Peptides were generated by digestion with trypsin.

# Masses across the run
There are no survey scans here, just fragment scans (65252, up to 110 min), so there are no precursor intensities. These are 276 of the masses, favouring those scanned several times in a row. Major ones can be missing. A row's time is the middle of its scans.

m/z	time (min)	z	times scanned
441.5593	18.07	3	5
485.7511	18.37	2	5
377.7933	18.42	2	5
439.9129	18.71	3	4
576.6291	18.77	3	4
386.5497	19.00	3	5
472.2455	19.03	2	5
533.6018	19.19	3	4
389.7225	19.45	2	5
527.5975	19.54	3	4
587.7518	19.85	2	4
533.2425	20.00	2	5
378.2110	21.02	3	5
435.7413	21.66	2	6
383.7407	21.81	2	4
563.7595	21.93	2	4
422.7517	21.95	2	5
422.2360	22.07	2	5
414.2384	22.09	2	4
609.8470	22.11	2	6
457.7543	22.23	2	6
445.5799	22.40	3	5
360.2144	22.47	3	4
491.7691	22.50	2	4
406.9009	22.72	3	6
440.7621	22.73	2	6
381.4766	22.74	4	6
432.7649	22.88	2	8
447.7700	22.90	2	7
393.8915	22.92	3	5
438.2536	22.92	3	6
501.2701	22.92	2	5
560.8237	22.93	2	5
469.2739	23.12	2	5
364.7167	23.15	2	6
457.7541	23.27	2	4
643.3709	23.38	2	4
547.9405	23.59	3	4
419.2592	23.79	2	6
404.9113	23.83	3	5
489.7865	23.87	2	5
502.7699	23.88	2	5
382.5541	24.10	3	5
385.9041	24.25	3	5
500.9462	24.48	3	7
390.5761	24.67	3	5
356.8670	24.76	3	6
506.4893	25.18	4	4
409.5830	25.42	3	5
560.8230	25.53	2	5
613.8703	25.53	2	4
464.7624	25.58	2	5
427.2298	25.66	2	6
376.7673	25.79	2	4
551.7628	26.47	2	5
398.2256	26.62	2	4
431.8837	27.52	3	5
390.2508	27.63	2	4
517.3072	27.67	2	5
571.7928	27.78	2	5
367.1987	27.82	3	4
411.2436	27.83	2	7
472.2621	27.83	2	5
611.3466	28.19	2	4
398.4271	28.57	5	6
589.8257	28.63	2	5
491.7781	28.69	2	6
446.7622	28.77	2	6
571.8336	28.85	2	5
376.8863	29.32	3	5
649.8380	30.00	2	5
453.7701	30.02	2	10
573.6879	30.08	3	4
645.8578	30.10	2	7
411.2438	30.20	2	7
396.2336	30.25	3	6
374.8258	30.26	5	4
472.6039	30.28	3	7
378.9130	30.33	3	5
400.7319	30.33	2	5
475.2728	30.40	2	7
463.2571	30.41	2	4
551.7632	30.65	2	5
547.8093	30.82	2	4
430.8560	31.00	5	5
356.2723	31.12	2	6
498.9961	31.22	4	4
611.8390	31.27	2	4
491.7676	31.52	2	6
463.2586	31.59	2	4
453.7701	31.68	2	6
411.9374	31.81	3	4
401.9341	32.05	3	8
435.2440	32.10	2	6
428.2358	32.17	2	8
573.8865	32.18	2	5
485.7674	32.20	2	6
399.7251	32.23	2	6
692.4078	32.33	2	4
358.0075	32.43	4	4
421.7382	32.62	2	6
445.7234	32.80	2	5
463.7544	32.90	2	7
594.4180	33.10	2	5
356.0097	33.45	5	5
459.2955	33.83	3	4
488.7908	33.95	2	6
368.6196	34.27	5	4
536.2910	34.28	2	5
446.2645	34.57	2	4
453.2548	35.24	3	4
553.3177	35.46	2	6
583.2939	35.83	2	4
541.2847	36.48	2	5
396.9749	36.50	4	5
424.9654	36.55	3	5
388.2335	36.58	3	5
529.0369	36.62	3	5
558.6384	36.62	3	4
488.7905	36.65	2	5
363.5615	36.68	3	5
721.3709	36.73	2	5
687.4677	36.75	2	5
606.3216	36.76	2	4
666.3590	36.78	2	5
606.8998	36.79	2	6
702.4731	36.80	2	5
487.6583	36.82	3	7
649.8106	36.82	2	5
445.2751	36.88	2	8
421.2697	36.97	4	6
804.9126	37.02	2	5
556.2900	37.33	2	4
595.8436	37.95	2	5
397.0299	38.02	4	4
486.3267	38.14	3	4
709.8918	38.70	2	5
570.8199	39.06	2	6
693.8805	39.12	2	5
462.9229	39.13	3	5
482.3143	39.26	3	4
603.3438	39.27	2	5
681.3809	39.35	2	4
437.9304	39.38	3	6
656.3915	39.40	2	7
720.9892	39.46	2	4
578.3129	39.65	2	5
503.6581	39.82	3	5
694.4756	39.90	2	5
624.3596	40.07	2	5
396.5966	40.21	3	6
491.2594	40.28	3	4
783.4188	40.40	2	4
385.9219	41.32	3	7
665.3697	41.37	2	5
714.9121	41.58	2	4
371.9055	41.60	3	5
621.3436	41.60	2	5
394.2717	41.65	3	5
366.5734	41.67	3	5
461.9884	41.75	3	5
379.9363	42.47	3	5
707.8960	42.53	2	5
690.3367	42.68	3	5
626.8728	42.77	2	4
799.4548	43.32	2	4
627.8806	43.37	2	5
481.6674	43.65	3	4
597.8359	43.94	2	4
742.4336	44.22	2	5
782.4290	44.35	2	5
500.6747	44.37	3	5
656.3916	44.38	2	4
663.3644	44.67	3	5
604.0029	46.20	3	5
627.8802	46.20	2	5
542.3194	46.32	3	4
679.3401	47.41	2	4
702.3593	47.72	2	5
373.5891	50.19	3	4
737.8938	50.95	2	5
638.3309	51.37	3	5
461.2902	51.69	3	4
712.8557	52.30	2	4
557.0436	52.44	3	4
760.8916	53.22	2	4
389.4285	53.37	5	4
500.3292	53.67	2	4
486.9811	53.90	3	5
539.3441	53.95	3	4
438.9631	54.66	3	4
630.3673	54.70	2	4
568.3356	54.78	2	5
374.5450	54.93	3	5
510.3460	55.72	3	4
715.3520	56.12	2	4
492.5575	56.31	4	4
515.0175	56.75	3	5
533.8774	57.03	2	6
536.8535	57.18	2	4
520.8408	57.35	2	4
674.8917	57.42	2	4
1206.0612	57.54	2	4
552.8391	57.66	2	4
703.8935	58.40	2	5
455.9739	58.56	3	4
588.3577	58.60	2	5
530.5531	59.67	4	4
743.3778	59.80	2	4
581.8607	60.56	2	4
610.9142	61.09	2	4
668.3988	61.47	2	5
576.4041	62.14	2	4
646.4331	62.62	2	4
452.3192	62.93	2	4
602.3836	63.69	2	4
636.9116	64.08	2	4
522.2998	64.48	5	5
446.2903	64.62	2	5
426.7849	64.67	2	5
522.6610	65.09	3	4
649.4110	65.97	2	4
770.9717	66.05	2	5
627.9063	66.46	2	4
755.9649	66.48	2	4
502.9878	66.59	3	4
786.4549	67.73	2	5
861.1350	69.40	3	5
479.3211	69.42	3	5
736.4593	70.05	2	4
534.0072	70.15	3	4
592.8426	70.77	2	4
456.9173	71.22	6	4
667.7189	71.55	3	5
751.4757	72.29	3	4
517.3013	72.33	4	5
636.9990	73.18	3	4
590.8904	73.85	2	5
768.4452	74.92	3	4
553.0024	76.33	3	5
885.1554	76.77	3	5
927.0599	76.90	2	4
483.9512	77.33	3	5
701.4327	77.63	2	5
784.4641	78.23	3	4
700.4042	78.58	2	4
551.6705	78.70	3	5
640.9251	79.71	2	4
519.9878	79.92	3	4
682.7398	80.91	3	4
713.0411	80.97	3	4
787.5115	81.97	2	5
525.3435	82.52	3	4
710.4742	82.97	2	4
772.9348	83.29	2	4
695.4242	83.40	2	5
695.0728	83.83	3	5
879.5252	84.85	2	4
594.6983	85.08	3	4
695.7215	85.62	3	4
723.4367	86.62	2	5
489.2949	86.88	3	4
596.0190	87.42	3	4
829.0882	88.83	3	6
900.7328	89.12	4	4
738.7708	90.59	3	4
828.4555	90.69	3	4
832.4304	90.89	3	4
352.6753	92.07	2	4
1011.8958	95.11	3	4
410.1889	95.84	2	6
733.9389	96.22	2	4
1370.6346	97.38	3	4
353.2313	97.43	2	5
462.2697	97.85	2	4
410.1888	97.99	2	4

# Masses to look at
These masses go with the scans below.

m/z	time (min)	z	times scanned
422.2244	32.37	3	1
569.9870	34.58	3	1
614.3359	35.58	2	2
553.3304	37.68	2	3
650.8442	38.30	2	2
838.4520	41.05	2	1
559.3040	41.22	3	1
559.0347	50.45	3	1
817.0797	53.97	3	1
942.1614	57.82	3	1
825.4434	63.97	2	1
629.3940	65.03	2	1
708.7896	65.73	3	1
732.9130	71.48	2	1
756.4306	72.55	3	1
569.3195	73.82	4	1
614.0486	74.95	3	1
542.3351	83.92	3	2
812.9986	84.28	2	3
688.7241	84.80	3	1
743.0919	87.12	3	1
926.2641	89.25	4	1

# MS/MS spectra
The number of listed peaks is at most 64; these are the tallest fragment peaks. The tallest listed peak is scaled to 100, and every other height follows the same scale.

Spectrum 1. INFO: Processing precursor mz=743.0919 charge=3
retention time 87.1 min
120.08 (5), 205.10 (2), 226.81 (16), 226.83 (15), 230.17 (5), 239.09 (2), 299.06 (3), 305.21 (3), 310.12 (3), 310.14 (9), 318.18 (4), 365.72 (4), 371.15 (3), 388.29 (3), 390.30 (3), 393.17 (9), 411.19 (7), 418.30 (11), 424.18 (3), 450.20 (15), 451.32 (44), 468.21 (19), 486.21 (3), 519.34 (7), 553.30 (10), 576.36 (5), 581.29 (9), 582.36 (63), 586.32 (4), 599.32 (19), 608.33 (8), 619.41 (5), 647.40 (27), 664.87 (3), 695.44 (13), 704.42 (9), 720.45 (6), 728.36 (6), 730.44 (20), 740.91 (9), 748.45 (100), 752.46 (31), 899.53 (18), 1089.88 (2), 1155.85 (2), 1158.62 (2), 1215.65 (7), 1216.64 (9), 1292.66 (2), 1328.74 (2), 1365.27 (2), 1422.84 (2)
Interpretation: [TMTpro]-LTGATPPDTGIFGIMK[TMTpro]
Chance of being right: 0.99
Matched peaks: 748.45 is b5 | 582.36 is y2 | 451.32 is y1 | 752.46 is y4 | 647.40 is b4 | 730.44 is b5-H2O | 468.21 is int(PPDTG) | 899.53 is y5 | 695.44 is y3 | 418.30 is b1 | 310.14 is int(PPD) | 581.29 is int(PPDTGI) | 411.19 is int(TPPD) | 1215.65 is b10 | 519.34 is b2 | 720.45 is a5 | 120.08 is imm(F) | 576.36 is b3 | 619.41 is a4 | 318.18 is int(GIF) | 371.15 is int(PDTG) | 390.30 is a1 | 305.21 is tag ion | 1158.62 is b9 | 1328.74 is b11 | 205.10 is int(FG)

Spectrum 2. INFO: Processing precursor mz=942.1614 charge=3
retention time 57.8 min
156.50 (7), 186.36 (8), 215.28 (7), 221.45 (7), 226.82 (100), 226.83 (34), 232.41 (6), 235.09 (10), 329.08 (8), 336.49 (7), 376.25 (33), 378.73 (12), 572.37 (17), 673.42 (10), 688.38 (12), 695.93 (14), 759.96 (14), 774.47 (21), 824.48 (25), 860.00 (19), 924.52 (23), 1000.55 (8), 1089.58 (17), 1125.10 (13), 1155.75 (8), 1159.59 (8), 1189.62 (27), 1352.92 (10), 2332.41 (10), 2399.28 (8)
Interpretation: [TMTpro]-APVTTPSK[TMTpro]QEAEQSDAEVISE
Chance of being right: 0.99
Matched peaks: 376.25 is b1 | 1189.62 is b17++ | 824.48 is b10++ | 924.52 is b12++ | 774.47 is b5 | 860.00 is b11++ | 1089.58 is b15++ | 572.37 is b3 | 695.93 is b8++ | 759.96 is b9++ | 1125.10 is b16++ | 673.42 is b4 | 235.09 is y2

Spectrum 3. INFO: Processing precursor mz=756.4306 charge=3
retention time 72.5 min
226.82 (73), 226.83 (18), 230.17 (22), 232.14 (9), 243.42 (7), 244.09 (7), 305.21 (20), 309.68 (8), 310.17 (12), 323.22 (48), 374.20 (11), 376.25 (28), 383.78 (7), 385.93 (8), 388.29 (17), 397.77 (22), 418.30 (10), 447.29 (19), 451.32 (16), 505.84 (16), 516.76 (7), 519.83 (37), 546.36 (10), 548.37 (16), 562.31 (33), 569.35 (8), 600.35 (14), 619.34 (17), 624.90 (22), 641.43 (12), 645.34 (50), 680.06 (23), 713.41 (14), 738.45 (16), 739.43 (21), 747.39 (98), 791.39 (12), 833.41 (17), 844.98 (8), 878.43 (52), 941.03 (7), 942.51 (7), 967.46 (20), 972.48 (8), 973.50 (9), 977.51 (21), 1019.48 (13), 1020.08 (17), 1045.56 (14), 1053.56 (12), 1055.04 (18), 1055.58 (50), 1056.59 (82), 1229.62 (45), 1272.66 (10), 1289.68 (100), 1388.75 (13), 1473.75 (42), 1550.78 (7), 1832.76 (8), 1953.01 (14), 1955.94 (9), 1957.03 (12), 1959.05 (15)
Interpretation: [TMTpro]-GK[TMTpro]PFPLWTSEQGVGR
Chance of being right: 0.90
Matched peaks: 645.34 is y6 | 1229.62 is y11 | 1473.75 is y13 | 519.83 is b4++ | 397.77 is b2++ | 624.90 is b6++ | 305.21 is tag ion | 833.41 is y8 | 1019.48 is y9 | 232.14 is y2

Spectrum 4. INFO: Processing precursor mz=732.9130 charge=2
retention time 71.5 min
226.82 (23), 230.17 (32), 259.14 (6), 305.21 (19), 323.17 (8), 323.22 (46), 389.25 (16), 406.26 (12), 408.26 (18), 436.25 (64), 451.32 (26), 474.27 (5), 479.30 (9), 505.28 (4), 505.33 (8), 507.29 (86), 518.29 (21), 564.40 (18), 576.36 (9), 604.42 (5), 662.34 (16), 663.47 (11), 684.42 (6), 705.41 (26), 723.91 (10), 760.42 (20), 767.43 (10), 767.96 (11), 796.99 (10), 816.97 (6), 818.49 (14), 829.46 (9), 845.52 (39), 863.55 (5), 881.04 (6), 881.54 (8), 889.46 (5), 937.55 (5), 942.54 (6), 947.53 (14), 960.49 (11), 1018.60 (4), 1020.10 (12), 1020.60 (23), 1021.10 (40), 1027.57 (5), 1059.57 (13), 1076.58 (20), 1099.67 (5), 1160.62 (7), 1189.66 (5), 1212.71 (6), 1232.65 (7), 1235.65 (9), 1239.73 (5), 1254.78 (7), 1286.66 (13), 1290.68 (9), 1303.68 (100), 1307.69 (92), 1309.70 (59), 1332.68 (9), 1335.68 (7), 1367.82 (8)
Interpretation: [TMTpro]-TVAEIEELTR
Chance of being right: 0.99
Matched peaks: 705.41 is b4 | 518.29 is y4 | 1076.58 is b7 | 760.42 is y6 | 305.21 is tag ion | 389.25 is y3 | 818.49 is b5 | 947.53 is b6 | 1059.57 is y9 | 406.26 is b1 | 960.49 is y8 | 723.91 is prec-H2O++ | 576.36 is b3 | 505.33 is b2 | 259.14 is y2-NH3 | 889.46 is y7 | 1189.66 is b8

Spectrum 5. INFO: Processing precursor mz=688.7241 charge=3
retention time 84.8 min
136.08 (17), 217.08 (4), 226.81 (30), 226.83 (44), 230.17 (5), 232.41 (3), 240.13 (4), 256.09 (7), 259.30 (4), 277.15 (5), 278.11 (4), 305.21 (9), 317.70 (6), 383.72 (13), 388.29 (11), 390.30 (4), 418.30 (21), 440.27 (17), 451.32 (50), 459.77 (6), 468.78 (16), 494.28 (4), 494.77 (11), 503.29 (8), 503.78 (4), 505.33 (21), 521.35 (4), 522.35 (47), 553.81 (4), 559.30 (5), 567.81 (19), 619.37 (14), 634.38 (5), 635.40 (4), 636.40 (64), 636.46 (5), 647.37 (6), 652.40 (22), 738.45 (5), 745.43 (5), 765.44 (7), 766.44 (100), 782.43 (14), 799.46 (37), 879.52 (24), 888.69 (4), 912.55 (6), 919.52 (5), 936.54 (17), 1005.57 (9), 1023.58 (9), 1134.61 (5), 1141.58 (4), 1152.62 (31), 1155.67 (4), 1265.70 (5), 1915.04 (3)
Interpretation: [TMTpro]-LSFNLGSELYNAK[TMTpro]
Chance of being right: 0.99
Matched peaks: 766.44 is b4 | 636.40 is y3 | 451.32 is y1 | 522.35 is y2 | 799.46 is y4 | 1152.62 is b8 | 879.52 is b5 | 652.40 is b3 | 418.30 is b1 | 505.33 is b2 | 936.54 is b6 | 136.08 is imm(Y) | 619.37 is y3-NH3 | 782.43 is y4-NH3 | 1023.58 is b7 | 305.21 is tag ion | 1005.57 is b7-H2O | 912.55 is y5 | 738.45 is a4 | 277.15 is int(LY) | 1134.61 is b8-H2O | 1265.70 is b9 | 634.38 is b3-H2O | 919.52 is b6-NH3 | 217.08 is int(SE) | 278.11 is int(YN) | 390.30 is a1

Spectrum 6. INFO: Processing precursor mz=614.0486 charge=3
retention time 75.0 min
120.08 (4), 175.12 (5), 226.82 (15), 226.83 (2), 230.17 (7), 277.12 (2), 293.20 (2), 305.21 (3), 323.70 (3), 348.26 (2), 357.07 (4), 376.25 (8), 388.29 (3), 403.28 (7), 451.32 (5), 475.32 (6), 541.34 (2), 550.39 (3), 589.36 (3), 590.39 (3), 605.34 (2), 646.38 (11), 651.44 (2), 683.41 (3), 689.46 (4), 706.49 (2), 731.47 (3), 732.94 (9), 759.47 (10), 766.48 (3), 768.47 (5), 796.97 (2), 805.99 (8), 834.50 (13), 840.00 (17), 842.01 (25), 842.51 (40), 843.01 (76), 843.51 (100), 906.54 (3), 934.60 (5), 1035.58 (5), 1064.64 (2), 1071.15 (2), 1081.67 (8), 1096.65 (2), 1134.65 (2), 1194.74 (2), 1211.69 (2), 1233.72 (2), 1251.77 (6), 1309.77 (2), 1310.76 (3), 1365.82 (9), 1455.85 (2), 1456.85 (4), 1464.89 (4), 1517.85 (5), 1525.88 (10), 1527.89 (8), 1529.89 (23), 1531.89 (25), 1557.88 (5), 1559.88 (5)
Interpretation: [TMTpro]-AVNGLFEVVK[TMTpro]R
Chance of being right: 0.99
Matched peaks: 646.38 is b4 | 759.47 is b5 | 732.94 is y10++ | 1365.82 is y9 | 376.25 is b1 | 1081.67 is y6 | 403.28 is y4++ | 1251.77 is y8 | 475.32 is b2 | 1035.58 is b7 | 175.12 is y1 | 934.60 is y5 | 1464.89 is y10 | 120.08 is imm(F) | 689.46 is y3-NH3 | 906.54 is b6 | 305.21 is tag ion | 590.39 is y2-NH3 | 683.41 is y9++ | 731.47 is a5 | 589.36 is b3 | 706.49 is y3 | 1134.65 is b8 | 348.26 is a1 | 1233.72 is b9 | 541.34 is y6++ | 1064.64 is y6-NH3

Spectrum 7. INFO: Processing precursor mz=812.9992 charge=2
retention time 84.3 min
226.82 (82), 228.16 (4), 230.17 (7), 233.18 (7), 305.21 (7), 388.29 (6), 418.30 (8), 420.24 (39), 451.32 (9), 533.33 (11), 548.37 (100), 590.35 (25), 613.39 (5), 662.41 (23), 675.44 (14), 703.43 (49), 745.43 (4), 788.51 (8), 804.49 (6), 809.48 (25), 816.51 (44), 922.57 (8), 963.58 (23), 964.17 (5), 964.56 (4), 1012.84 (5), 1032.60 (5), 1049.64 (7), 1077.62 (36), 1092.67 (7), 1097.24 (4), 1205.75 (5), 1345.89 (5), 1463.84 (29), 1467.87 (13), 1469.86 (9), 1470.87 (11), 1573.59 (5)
Interpretation: [TMTpro]-DLGLIFNPK[TMTpro]
Chance of being right: 0.99
Matched peaks: 548.37 is y2 | 703.43 is b4 | 816.51 is b5 | 420.24 is b1 | 1077.62 is b7 | 809.48 is y4 | 590.35 is b3 | 662.41 is y3 | 963.58 is b6 | 675.44 is a4 | 533.33 is b2 | 451.32 is y1 | 788.51 is a5 | 922.57 is y5 | 305.21 is tag ion | 1092.67 is y7 | 1049.64 is a7 | 804.49 is prec-NH3++ | 1205.75 is y8

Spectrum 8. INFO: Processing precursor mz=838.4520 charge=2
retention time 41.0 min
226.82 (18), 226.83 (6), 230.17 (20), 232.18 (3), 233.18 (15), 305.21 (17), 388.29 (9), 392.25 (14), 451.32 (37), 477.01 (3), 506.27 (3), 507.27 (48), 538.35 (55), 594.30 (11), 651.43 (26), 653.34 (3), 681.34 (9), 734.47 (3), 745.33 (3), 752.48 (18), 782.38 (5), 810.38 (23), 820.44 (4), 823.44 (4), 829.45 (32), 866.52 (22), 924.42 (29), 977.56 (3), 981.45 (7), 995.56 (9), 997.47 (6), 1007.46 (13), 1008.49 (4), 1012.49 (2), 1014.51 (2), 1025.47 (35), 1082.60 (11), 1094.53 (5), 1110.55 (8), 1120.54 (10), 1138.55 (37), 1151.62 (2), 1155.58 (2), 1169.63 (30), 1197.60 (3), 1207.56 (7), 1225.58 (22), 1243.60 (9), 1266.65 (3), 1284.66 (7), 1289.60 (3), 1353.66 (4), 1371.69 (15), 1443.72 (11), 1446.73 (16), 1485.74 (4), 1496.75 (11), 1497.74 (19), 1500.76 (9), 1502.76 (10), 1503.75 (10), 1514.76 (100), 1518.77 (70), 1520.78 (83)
Interpretation: [TMTpro]-SDSSENTLSK[TMTpro]
Chance of being right: 0.99
Matched peaks: 538.35 is y2 | 507.27 is b2 | 451.32 is y1 | 1138.55 is b8 | 1025.47 is b7 | 829.45 is prec-H2O++ | 1169.63 is y8 | 924.42 is b6 | 651.43 is y3 | 810.38 is b5 | 866.52 is y5 | 1225.58 is b9 | 752.48 is y4 | 305.21 is tag ion | 392.25 is b1 | 1007.46 is b7-H2O | 594.30 is b3 | 1082.60 is y7 | 1120.54 is b8-H2O | 681.34 is b4 | 995.56 is y6 | 1284.66 is y9 | 997.47 is a7 | 782.38 is a5 | 1197.60 is a9 | 734.47 is y4-H2O | 977.56 is y6-H2O | 653.34 is a4 | 1266.65 is y9-H2O | 1151.62 is y8-H2O

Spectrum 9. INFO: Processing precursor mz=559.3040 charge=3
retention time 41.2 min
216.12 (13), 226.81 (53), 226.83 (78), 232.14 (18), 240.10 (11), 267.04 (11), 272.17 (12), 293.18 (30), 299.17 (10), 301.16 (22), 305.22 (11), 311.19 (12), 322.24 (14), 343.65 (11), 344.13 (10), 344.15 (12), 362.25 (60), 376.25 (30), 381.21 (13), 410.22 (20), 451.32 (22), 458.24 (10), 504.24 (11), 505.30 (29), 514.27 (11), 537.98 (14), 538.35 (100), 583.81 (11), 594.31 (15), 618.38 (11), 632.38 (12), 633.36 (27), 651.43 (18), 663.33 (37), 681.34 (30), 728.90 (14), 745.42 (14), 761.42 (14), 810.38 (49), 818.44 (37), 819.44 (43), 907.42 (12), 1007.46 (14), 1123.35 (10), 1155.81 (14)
Same neutral mass as scan 8, at another charge and at about the same time. Recurring here: that scan's b3, b4, b5, y1, y2 and y3.
Interpretation: [TMTpro]-SDSSENTLSK[TMTpro]
Chance of being right: 0.99
Matched peaks: 538.35 is y2 | 810.38 is b5 | 663.33 is b4-H2O | 681.34 is b4 | 451.32 is y1 | 651.43 is y3 | 594.31 is b3 | 1007.46 is b7-H2O | 305.22 is tag ion

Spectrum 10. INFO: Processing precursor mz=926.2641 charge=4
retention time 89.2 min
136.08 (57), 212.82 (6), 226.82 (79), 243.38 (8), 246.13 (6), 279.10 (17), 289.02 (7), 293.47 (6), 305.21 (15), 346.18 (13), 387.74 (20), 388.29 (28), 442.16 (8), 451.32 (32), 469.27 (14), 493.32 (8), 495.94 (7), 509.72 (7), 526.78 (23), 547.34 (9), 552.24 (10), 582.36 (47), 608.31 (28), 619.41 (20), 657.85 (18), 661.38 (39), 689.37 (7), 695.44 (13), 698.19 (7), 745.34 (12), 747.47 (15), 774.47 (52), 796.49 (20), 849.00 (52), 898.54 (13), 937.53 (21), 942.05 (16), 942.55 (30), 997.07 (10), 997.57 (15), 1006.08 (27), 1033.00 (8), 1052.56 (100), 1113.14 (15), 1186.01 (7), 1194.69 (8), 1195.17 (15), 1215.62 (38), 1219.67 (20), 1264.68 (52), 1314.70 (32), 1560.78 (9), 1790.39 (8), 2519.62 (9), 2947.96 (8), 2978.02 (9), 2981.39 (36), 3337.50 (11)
Interpretation: [TMTpro]-IENLYDYVYTLQSVK[TMTpro]PNQETIMK[TMTpro]
Chance of being right: 0.99
Matched peaks: 1052.56 is b6 | 136.08 is imm(Y) | 849.00 is y9++ | 1264.68 is y8 | 774.47 is b4 | 582.36 is y2 | 661.38 is b3 | 1215.62 is b7 | 1314.70 is b8 | 451.32 is y1 | 942.55 is y11++ iso1 | 1006.08 is y12++ | 937.53 is b5 | 1219.67 is b15++ | 619.41 is int(SVK[TMTpro]) | 796.49 is y4 | 279.10 is int(YD) | 942.05 is y11++ | 747.47 is int(QSVK[TMTpro]) | 305.21 is tag ion | 997.57 is y12-NH3++ | 1113.14 is y14++ | 695.44 is y3 | 898.54 is y10++ | 997.07 is y12-H2O++ | 1560.78 is b10-H2O | 547.34 is b2 | 442.16 is int(YDY)

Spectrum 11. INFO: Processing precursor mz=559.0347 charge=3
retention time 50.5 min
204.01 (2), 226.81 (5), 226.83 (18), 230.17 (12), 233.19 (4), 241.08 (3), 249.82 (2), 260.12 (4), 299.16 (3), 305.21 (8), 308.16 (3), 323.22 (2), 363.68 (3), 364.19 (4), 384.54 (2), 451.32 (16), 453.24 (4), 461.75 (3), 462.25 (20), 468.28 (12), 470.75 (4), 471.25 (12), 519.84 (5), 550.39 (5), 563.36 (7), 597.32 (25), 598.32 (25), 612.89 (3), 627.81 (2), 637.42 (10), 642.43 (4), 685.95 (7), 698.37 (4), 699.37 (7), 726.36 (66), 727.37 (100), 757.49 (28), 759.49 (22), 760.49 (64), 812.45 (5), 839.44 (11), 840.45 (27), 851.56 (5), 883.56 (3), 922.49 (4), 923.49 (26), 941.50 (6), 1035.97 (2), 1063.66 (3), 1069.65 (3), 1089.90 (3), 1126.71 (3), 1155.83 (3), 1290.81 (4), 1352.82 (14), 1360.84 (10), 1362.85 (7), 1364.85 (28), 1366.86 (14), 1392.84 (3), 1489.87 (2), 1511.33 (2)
Interpretation: [TMTpro]-SK[TMTpro]TLSVK[TMTpro]
Chance of being right: 0.80
Matched peaks: 451.32 is y1 | 637.42 is y3 | 305.21 is tag ion | 563.36 is b5++ | 519.84 is b4++ | 550.39 is y2 | 851.56 is y5 | 642.43 is y6++ | 612.89 is b6++

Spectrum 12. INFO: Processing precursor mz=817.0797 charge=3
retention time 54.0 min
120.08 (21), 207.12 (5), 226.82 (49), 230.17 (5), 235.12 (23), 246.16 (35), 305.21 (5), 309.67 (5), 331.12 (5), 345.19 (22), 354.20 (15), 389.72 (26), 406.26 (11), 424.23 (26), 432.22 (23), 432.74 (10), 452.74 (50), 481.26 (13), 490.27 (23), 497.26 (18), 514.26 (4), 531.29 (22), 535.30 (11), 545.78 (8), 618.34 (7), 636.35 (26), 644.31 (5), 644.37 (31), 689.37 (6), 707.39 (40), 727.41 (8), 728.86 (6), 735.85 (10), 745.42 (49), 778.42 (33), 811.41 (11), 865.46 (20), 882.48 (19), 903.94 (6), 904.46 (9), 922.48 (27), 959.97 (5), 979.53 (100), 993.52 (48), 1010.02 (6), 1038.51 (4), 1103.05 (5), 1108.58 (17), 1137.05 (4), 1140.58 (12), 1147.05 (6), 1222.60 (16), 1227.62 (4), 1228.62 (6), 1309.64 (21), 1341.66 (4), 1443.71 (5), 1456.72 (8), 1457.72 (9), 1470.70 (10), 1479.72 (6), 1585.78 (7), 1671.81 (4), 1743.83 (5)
Interpretation: [TMTpro]-TETAASGAFSNEPHTLVGEAR
Chance of being right: 0.99
Matched peaks: 979.53 is y9 | 745.42 is y7 | 993.52 is b8 | 707.39 is b4 | 246.16 is y2 | 778.42 is b5 | 644.37 is y6 | 922.48 is b7 | 636.35 is b3 | 432.22 is y4 | 490.27 is y9++ | 235.12 is int(PH) | 531.29 is y5 | 120.08 is imm(F) | 1309.64 is y12 | 865.46 is b6 | 882.48 is y8 | 1108.58 is y10 | 1222.60 is y11 | 481.26 is y9-H2O++ | 1140.58 is b9 | 406.26 is b1 | 535.30 is b2 | 811.41 is prec-NH3+++ | 432.74 is y8-H2O++ | 1470.70 is b12 | 1457.72 is y13 iso1 | 904.46 is b7-H2O | 727.41 is y7-H2O | 545.78 is y10-H2O++ | 1456.72 is y13 | 618.34 is b3-H2O | 689.37 is b4-H2O | 728.86 is y13++ | 1228.62 is b10 iso1 | 959.97 is b16++ | 305.21 is tag ion | 331.12 is int(SNE) | 207.12 is int(PH-CO) | 1671.81 is y16 | 514.26 is y5-NH3 | 1341.66 is b11 | 1227.62 is b10

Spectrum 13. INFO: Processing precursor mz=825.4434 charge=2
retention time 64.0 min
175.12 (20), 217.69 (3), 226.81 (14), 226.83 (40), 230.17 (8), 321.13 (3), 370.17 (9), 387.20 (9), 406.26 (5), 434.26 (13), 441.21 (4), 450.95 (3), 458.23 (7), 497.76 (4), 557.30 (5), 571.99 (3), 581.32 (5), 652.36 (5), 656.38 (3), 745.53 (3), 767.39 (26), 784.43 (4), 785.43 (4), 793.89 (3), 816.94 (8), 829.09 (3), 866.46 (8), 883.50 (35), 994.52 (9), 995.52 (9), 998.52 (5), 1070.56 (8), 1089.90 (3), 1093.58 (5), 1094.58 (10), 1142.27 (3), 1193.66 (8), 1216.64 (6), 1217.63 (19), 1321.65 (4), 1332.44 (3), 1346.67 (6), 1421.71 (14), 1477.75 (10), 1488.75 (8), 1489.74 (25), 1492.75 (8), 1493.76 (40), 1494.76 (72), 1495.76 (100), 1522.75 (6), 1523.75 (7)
Interpretation: [TMTpro]-EFADVQVVAPDR
Chance of being right: 0.99
Matched peaks: 883.50 is y8 | 767.39 is b4 | 175.12 is y1 | 434.26 is b1 | 995.52 is b6 iso1 | 370.17 is y3-NH3 | 994.52 is b6 | 387.20 is y3 | 866.46 is b5 | 816.94 is prec-NH3++ | 458.23 is y4 | 1216.64 is y11 | 581.32 is b2 | 652.36 is b3 | 998.52 is y9 | 1093.58 is b7 | 406.26 is a1 | 557.30 is y5 | 441.21 is y4-NH3 | 784.43 is y7 | 656.38 is y6

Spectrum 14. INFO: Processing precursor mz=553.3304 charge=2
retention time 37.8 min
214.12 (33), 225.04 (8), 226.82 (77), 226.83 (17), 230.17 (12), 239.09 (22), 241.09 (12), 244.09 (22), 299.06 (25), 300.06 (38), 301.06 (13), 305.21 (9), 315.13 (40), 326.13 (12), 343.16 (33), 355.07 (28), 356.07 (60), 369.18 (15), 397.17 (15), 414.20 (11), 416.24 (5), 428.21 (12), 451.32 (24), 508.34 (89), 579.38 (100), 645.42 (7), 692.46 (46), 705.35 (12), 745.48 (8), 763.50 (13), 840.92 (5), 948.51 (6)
Interpretation: VNEALAGK[TMTpro]
Chance of being right: 0.99
Matched peaks: 579.38 is y3 | 508.34 is y2 | 692.46 is y4 | 315.13 is int(NEA) | 343.16 is b3 | 214.12 is b2 | 451.32 is y1 | 244.09 is int(NE) | 397.17 is b4-NH3 | 763.50 is y5 | 428.21 is int(NEAL) | 326.13 is b3-NH3 | 414.20 is b4 | 305.21 is tag ion

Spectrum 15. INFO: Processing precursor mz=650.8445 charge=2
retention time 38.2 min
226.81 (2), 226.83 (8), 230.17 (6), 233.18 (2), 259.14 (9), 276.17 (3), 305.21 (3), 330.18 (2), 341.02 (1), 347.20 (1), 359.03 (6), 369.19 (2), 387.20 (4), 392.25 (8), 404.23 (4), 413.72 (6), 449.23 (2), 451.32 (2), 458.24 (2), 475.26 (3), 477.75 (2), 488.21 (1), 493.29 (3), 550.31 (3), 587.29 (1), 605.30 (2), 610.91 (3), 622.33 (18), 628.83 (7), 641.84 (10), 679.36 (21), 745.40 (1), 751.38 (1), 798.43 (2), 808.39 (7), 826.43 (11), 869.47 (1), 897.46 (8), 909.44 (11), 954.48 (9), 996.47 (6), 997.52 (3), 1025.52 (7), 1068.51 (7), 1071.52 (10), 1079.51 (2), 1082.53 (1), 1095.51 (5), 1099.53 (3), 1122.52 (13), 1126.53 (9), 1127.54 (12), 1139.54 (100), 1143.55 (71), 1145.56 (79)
Interpretation: [TMTpro]-STGEFAGATR
Chance of being right: 0.99
Matched peaks: 679.36 is b4 | 622.33 is y6 | 826.43 is b5 | 909.44 is y9 | 641.84 is prec-H2O++ | 954.48 is b7 | 259.14 is y2-NH3 | 897.46 is b6 | 392.25 is b1 | 808.39 is y8 | 1025.52 is b8 | 387.20 is y4-NH3 | 404.23 is y4 | 475.26 is y5 | 305.21 is tag ion | 550.31 is b3 | 493.29 is b2 | 276.17 is y2 | 997.52 is a8 | 798.43 is a5 | 330.18 is y3-NH3 | 605.30 is y6-NH3 | 458.24 is y5-NH3 | 869.47 is a6 | 751.38 is y7 | 347.20 is y3

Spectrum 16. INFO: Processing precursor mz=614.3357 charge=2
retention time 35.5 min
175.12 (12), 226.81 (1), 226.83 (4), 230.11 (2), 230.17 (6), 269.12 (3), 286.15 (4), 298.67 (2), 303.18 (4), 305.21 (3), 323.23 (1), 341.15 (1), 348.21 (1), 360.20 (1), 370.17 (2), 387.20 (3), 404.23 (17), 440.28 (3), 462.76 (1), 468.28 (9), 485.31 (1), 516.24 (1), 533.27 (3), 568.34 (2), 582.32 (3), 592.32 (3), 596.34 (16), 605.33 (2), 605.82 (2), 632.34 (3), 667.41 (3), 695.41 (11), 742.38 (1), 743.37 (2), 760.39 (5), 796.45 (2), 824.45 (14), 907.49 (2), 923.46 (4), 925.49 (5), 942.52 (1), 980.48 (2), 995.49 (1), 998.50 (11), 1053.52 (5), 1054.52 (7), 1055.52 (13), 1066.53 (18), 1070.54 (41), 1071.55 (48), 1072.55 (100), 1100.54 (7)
Interpretation: [TMTpro]-YQVETQR
Chance of being right: 0.99
Matched peaks: 404.23 is y3 | 596.34 is b2 | 824.45 is b4 | 175.12 is y1 | 695.41 is b3 | 468.28 is b1 | 760.39 is y6 | 925.49 is b5 | 286.15 is y2-NH3 | 303.18 is y2 | 305.21 is tag ion | 387.20 is y3-NH3 | 632.34 is y5 | 533.27 is y4 | 440.28 is a1 | 667.41 is a3 | 907.49 is b5-H2O | 796.45 is a4 | 743.37 is y6-NH3 | 605.33 is prec-H2O++ | 605.82 is prec-NH3++ | 568.34 is a2 | 742.38 is y6-H2O | 516.24 is y4-NH3

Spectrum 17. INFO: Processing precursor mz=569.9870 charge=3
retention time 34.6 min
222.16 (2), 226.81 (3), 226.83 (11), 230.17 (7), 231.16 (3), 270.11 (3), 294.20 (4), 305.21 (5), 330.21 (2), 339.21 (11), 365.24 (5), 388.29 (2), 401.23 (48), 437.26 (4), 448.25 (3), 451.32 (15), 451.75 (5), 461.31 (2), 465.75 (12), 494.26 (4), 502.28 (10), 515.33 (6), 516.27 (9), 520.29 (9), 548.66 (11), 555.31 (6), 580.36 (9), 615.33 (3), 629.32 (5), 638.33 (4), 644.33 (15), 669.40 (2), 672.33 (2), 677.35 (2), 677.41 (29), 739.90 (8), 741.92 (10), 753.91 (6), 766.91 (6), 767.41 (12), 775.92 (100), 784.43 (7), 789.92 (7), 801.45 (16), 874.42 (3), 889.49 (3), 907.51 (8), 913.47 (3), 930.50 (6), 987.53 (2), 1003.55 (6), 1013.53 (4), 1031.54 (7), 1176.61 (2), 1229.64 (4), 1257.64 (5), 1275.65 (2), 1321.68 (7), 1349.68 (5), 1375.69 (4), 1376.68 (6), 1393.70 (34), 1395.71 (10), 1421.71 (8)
Interpretation: [TMTpro]-RAPGDETPEK[TMTpro]
Chance of being right: 0.99
Matched peaks: 401.23 is b5++ | 677.41 is y3 | 801.45 is b5 | 451.32 is y1 | 465.75 is b6++ | 339.21 is y3++ | 580.36 is y2 | 516.27 is b7++ | 907.51 is y5 | 1031.54 is b7 | 784.43 is b5-NH3 | 930.50 is b6 | 515.33 is b2-NH3 | 1003.55 is a7 | 1257.64 is b9 | 629.32 is b9++ | 305.21 is tag ion | 1229.64 is y9-H2O | 1013.53 is b7-H2O | 913.47 is b6-NH3 | 270.11 is int(PGD) | 615.33 is y9-H2O++ | 889.49 is y5-H2O | 231.16 is b1++ | 461.31 is b1 | 1176.61 is y8 | 669.40 is b4-NH3 | 330.21 is y3-H2O++

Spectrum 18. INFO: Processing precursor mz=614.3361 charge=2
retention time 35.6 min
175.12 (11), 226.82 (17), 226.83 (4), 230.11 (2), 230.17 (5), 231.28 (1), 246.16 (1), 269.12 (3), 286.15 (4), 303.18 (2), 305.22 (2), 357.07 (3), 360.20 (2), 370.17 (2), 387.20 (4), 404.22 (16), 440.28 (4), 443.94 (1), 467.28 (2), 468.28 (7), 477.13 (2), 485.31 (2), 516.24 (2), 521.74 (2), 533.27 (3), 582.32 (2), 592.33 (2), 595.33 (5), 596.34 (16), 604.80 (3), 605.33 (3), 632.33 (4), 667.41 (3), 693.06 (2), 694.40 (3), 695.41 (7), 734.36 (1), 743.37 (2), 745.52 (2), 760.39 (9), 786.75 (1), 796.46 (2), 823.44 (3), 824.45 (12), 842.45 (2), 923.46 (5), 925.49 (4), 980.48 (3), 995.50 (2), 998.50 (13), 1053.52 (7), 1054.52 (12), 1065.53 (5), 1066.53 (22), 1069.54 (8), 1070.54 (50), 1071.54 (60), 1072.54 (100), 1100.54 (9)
Same precursor as scan 16 and at about the same time. Shared peaks include that scan's b4, b5, y1, y2, y3, y4, y5 and y6.
Interpretation: [TMTpro]-YQVETQR
Chance of being right: 0.99
Matched peaks: 596.34 is b2 | 404.22 is y3 | 824.45 is b4 | 175.12 is y1 | 760.39 is y6 | 695.41 is b3 | 468.28 is b1 | 632.33 is y5 | 440.28 is a1 | 925.49 is b5 | 286.15 is y2-NH3 | 387.20 is y3-NH3 | 667.41 is a3 | 605.33 is prec-H2O++ | 533.27 is y4 | 743.37 is y6-NH3 | 305.22 is tag ion | 303.18 is y2 | 516.24 is y4-NH3

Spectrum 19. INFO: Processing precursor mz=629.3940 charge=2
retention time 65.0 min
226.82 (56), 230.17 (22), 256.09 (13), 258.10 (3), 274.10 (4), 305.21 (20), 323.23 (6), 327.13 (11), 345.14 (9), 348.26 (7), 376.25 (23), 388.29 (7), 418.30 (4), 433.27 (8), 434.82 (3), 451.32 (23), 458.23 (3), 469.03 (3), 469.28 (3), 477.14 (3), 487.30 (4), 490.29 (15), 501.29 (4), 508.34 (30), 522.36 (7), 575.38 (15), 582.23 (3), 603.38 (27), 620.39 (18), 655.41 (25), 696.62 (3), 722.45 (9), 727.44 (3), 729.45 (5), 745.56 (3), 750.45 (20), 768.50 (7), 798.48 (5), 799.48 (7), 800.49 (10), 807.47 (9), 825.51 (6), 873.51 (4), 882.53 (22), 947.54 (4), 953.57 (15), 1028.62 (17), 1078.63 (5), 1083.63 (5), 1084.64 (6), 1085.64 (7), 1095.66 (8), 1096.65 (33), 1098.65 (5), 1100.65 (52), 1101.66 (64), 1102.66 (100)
Interpretation: [TMTpro]-AGGLFGK[TMTpro]
Chance of being right: 0.99
Matched peaks: 508.34 is y2 | 603.38 is b4 | 655.41 is y3 | 376.25 is b1 | 451.32 is y1 | 882.53 is y6 | 305.21 is tag ion | 750.45 is b5 | 620.39 is prec-H2O++ | 575.38 is a4 | 490.29 is b3 | 722.45 is a5 | 807.47 is b6 | 433.27 is b2 | 348.26 is a1 | 768.50 is y4 | 825.51 is y5

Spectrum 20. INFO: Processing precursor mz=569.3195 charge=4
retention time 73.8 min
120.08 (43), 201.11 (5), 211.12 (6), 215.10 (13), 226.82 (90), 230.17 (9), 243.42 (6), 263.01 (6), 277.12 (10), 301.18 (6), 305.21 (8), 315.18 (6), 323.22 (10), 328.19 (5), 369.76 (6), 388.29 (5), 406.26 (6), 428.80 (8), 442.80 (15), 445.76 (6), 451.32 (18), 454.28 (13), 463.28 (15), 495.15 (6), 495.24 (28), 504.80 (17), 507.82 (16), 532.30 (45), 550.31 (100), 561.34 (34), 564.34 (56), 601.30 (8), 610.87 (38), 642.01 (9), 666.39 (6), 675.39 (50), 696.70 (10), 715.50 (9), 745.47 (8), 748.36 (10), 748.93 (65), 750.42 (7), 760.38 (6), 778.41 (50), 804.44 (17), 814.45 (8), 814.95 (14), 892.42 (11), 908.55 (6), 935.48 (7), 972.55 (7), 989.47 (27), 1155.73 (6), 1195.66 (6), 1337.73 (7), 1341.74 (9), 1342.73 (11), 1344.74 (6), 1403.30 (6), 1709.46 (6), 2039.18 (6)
Interpretation: [TMTpro]-TGSPMFEVLTHYRK[TMTpro]
Chance of being right: 0.99
Matched peaks: 550.31 is b3 | 748.93 is y9++ | 778.41 is b5 | 675.39 is y8++ | 532.30 is b3-H2O | 120.08 is imm(F) | 610.87 is y7++ | 561.34 is y6++ | 451.32 is y1 | 504.80 is y5++ | 463.28 is b2 | 814.95 is y10++ iso1 | 454.28 is y4++ | 277.12 is int(FE) | 814.45 is y10++ | 305.21 is tag ion | 406.26 is b1 | 445.76 is y4-NH3++ | 666.39 is y8-H2O++

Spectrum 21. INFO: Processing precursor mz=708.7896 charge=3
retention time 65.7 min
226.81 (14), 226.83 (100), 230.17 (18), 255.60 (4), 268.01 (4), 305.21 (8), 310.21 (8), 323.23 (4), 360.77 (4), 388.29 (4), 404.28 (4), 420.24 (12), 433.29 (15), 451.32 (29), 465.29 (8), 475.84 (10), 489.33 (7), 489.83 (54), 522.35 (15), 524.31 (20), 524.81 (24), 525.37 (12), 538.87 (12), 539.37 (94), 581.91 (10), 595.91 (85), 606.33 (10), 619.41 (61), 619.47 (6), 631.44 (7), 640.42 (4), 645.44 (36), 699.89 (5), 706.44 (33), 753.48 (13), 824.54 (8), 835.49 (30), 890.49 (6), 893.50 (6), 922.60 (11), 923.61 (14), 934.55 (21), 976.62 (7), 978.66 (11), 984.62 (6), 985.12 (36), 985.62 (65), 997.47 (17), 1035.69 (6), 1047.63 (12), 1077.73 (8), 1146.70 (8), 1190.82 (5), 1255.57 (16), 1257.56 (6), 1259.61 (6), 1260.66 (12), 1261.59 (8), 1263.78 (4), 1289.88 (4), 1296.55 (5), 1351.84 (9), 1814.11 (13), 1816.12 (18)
Interpretation: [TMTpro]-GK[TMTpro]ALVIVESPAK[TMTpro]
Chance of being right: 0.99
Matched peaks: 539.37 is b5++ | 595.91 is b6++ | 619.41 is y3 | 489.83 is b4++ | 645.44 is b7++ | 706.44 is y4 | 835.49 is y5 | 451.32 is y1 | 934.55 is y6 | 433.29 is b3++ | 522.35 is y2 | 753.48 is b9++ | 1047.63 is y7 | 978.66 is b4 | 1077.73 is b5 | 310.21 is y3++ | 305.21 is tag ion | 1146.70 is y8 | 1190.82 is b6 | 1289.88 is b7

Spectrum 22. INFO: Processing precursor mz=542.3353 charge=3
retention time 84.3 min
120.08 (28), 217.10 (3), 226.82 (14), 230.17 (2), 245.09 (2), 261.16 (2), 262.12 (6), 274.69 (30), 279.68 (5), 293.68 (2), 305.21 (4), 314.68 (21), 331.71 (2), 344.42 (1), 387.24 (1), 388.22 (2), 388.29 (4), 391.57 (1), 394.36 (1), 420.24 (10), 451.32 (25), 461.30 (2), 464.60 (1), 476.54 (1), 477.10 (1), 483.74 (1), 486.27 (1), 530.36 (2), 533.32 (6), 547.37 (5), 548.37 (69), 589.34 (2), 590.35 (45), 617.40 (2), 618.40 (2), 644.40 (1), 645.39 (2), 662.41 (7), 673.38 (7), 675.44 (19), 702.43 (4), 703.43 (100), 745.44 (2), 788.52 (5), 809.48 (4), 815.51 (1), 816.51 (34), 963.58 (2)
The same neutral mass as scan 7, at another charge and at about the same time. Recurring here: scan 7's b3, b4, b5, b6, y1, y2, y3 and y4.
Interpretation: [TMTpro]-DLGLIFNPK[TMTpro]
Chance of being right: 0.99
Matched peaks: 703.43 is b4 | 548.37 is y2 | 590.35 is b3 | 816.51 is b5 | 274.69 is y2++ | 120.08 is imm(F) | 451.32 is y1 | 675.44 is a4 | 420.24 is b1 | 662.41 is y3 | 262.12 is int(FN) | 533.32 is b2 | 788.52 is a5 | 809.48 is y4 | 305.21 is tag ion | 963.58 is b6 | 331.71 is y3++ | 530.36 is y2-H2O | 645.39 is y3-NH3 | 261.16 is int(IF)

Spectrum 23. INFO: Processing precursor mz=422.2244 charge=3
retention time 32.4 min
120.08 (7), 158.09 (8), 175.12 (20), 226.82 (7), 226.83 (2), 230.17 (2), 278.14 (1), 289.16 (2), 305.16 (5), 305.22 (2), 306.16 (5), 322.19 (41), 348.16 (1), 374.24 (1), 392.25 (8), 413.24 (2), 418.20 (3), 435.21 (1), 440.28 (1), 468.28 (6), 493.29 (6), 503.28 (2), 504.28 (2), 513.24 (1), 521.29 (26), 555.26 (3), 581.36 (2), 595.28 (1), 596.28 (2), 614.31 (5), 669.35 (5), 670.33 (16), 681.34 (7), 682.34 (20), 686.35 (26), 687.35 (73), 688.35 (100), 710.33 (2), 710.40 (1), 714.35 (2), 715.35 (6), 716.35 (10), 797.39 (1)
Interpretation: [TMTpro]-YLEHENR
Chance of being right: 0.90
Matched peaks: 175.12 is y1 | 158.09 is y1-NH3 | 468.28 is b1 | 555.26 is y4 | 418.20 is y3 | 305.22 is tag ion | 581.36 is b2 | 289.16 is y2 | 797.39 is y6 | 278.14 is y4++ | 710.40 is b3 | 440.28 is a1

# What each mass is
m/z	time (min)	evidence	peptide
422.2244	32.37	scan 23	[TMTpro]-YLEHENR
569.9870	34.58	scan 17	[TMTpro]-RAPGDETPEK[TMTpro]
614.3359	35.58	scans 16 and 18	[TMTpro]-YQVETQR
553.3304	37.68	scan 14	VNEALAGK[TMTpro]
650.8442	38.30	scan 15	[TMTpro]-STGEFAGATR
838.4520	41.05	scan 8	[TMTpro]-SDSSENTLSK[TMTpro]
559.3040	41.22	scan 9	[TMTpro]-SDSSENTLSK[TMTpro]
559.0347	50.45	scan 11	[TMTpro]-SK[TMTpro]TLSVK[TMTpro] (uncertain)
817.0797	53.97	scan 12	[TMTpro]-TETAASGAFSNEPHTLVGEAR
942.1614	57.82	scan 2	[TMTpro]-APVTTPSK[TMTpro]QEAEQSDAEVISE
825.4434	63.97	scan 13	[TMTpro]-EFADVQVVAPDR
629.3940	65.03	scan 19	[TMTpro]-AGGLFGK[TMTpro]
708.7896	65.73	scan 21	[TMTpro]-GK[TMTpro]ALVIVESPAK[TMTpro]
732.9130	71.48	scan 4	[TMTpro]-TVAEIEELTR
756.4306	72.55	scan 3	[TMTpro]-GK[TMTpro]PFPLWTSEQGVGR
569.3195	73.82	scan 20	[TMTpro]-TGSPMFEVLTHYRK[TMTpro]
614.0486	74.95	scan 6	[TMTpro]-AVNGLFEVVK[TMTpro]R
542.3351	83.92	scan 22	[TMTpro]-DLGLIFNPK[TMTpro]
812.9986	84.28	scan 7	[TMTpro]-DLGLIFNPK[TMTpro]
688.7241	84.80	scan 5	[TMTpro]-LSFNLGSELYNAK[TMTpro]
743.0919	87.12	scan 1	[TMTpro]-LTGATPPDTGIFGIMK[TMTpro]
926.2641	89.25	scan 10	[TMTpro]-IENLYDYVYTLQSVK[TMTpro]PNQETIMK[TMTpro]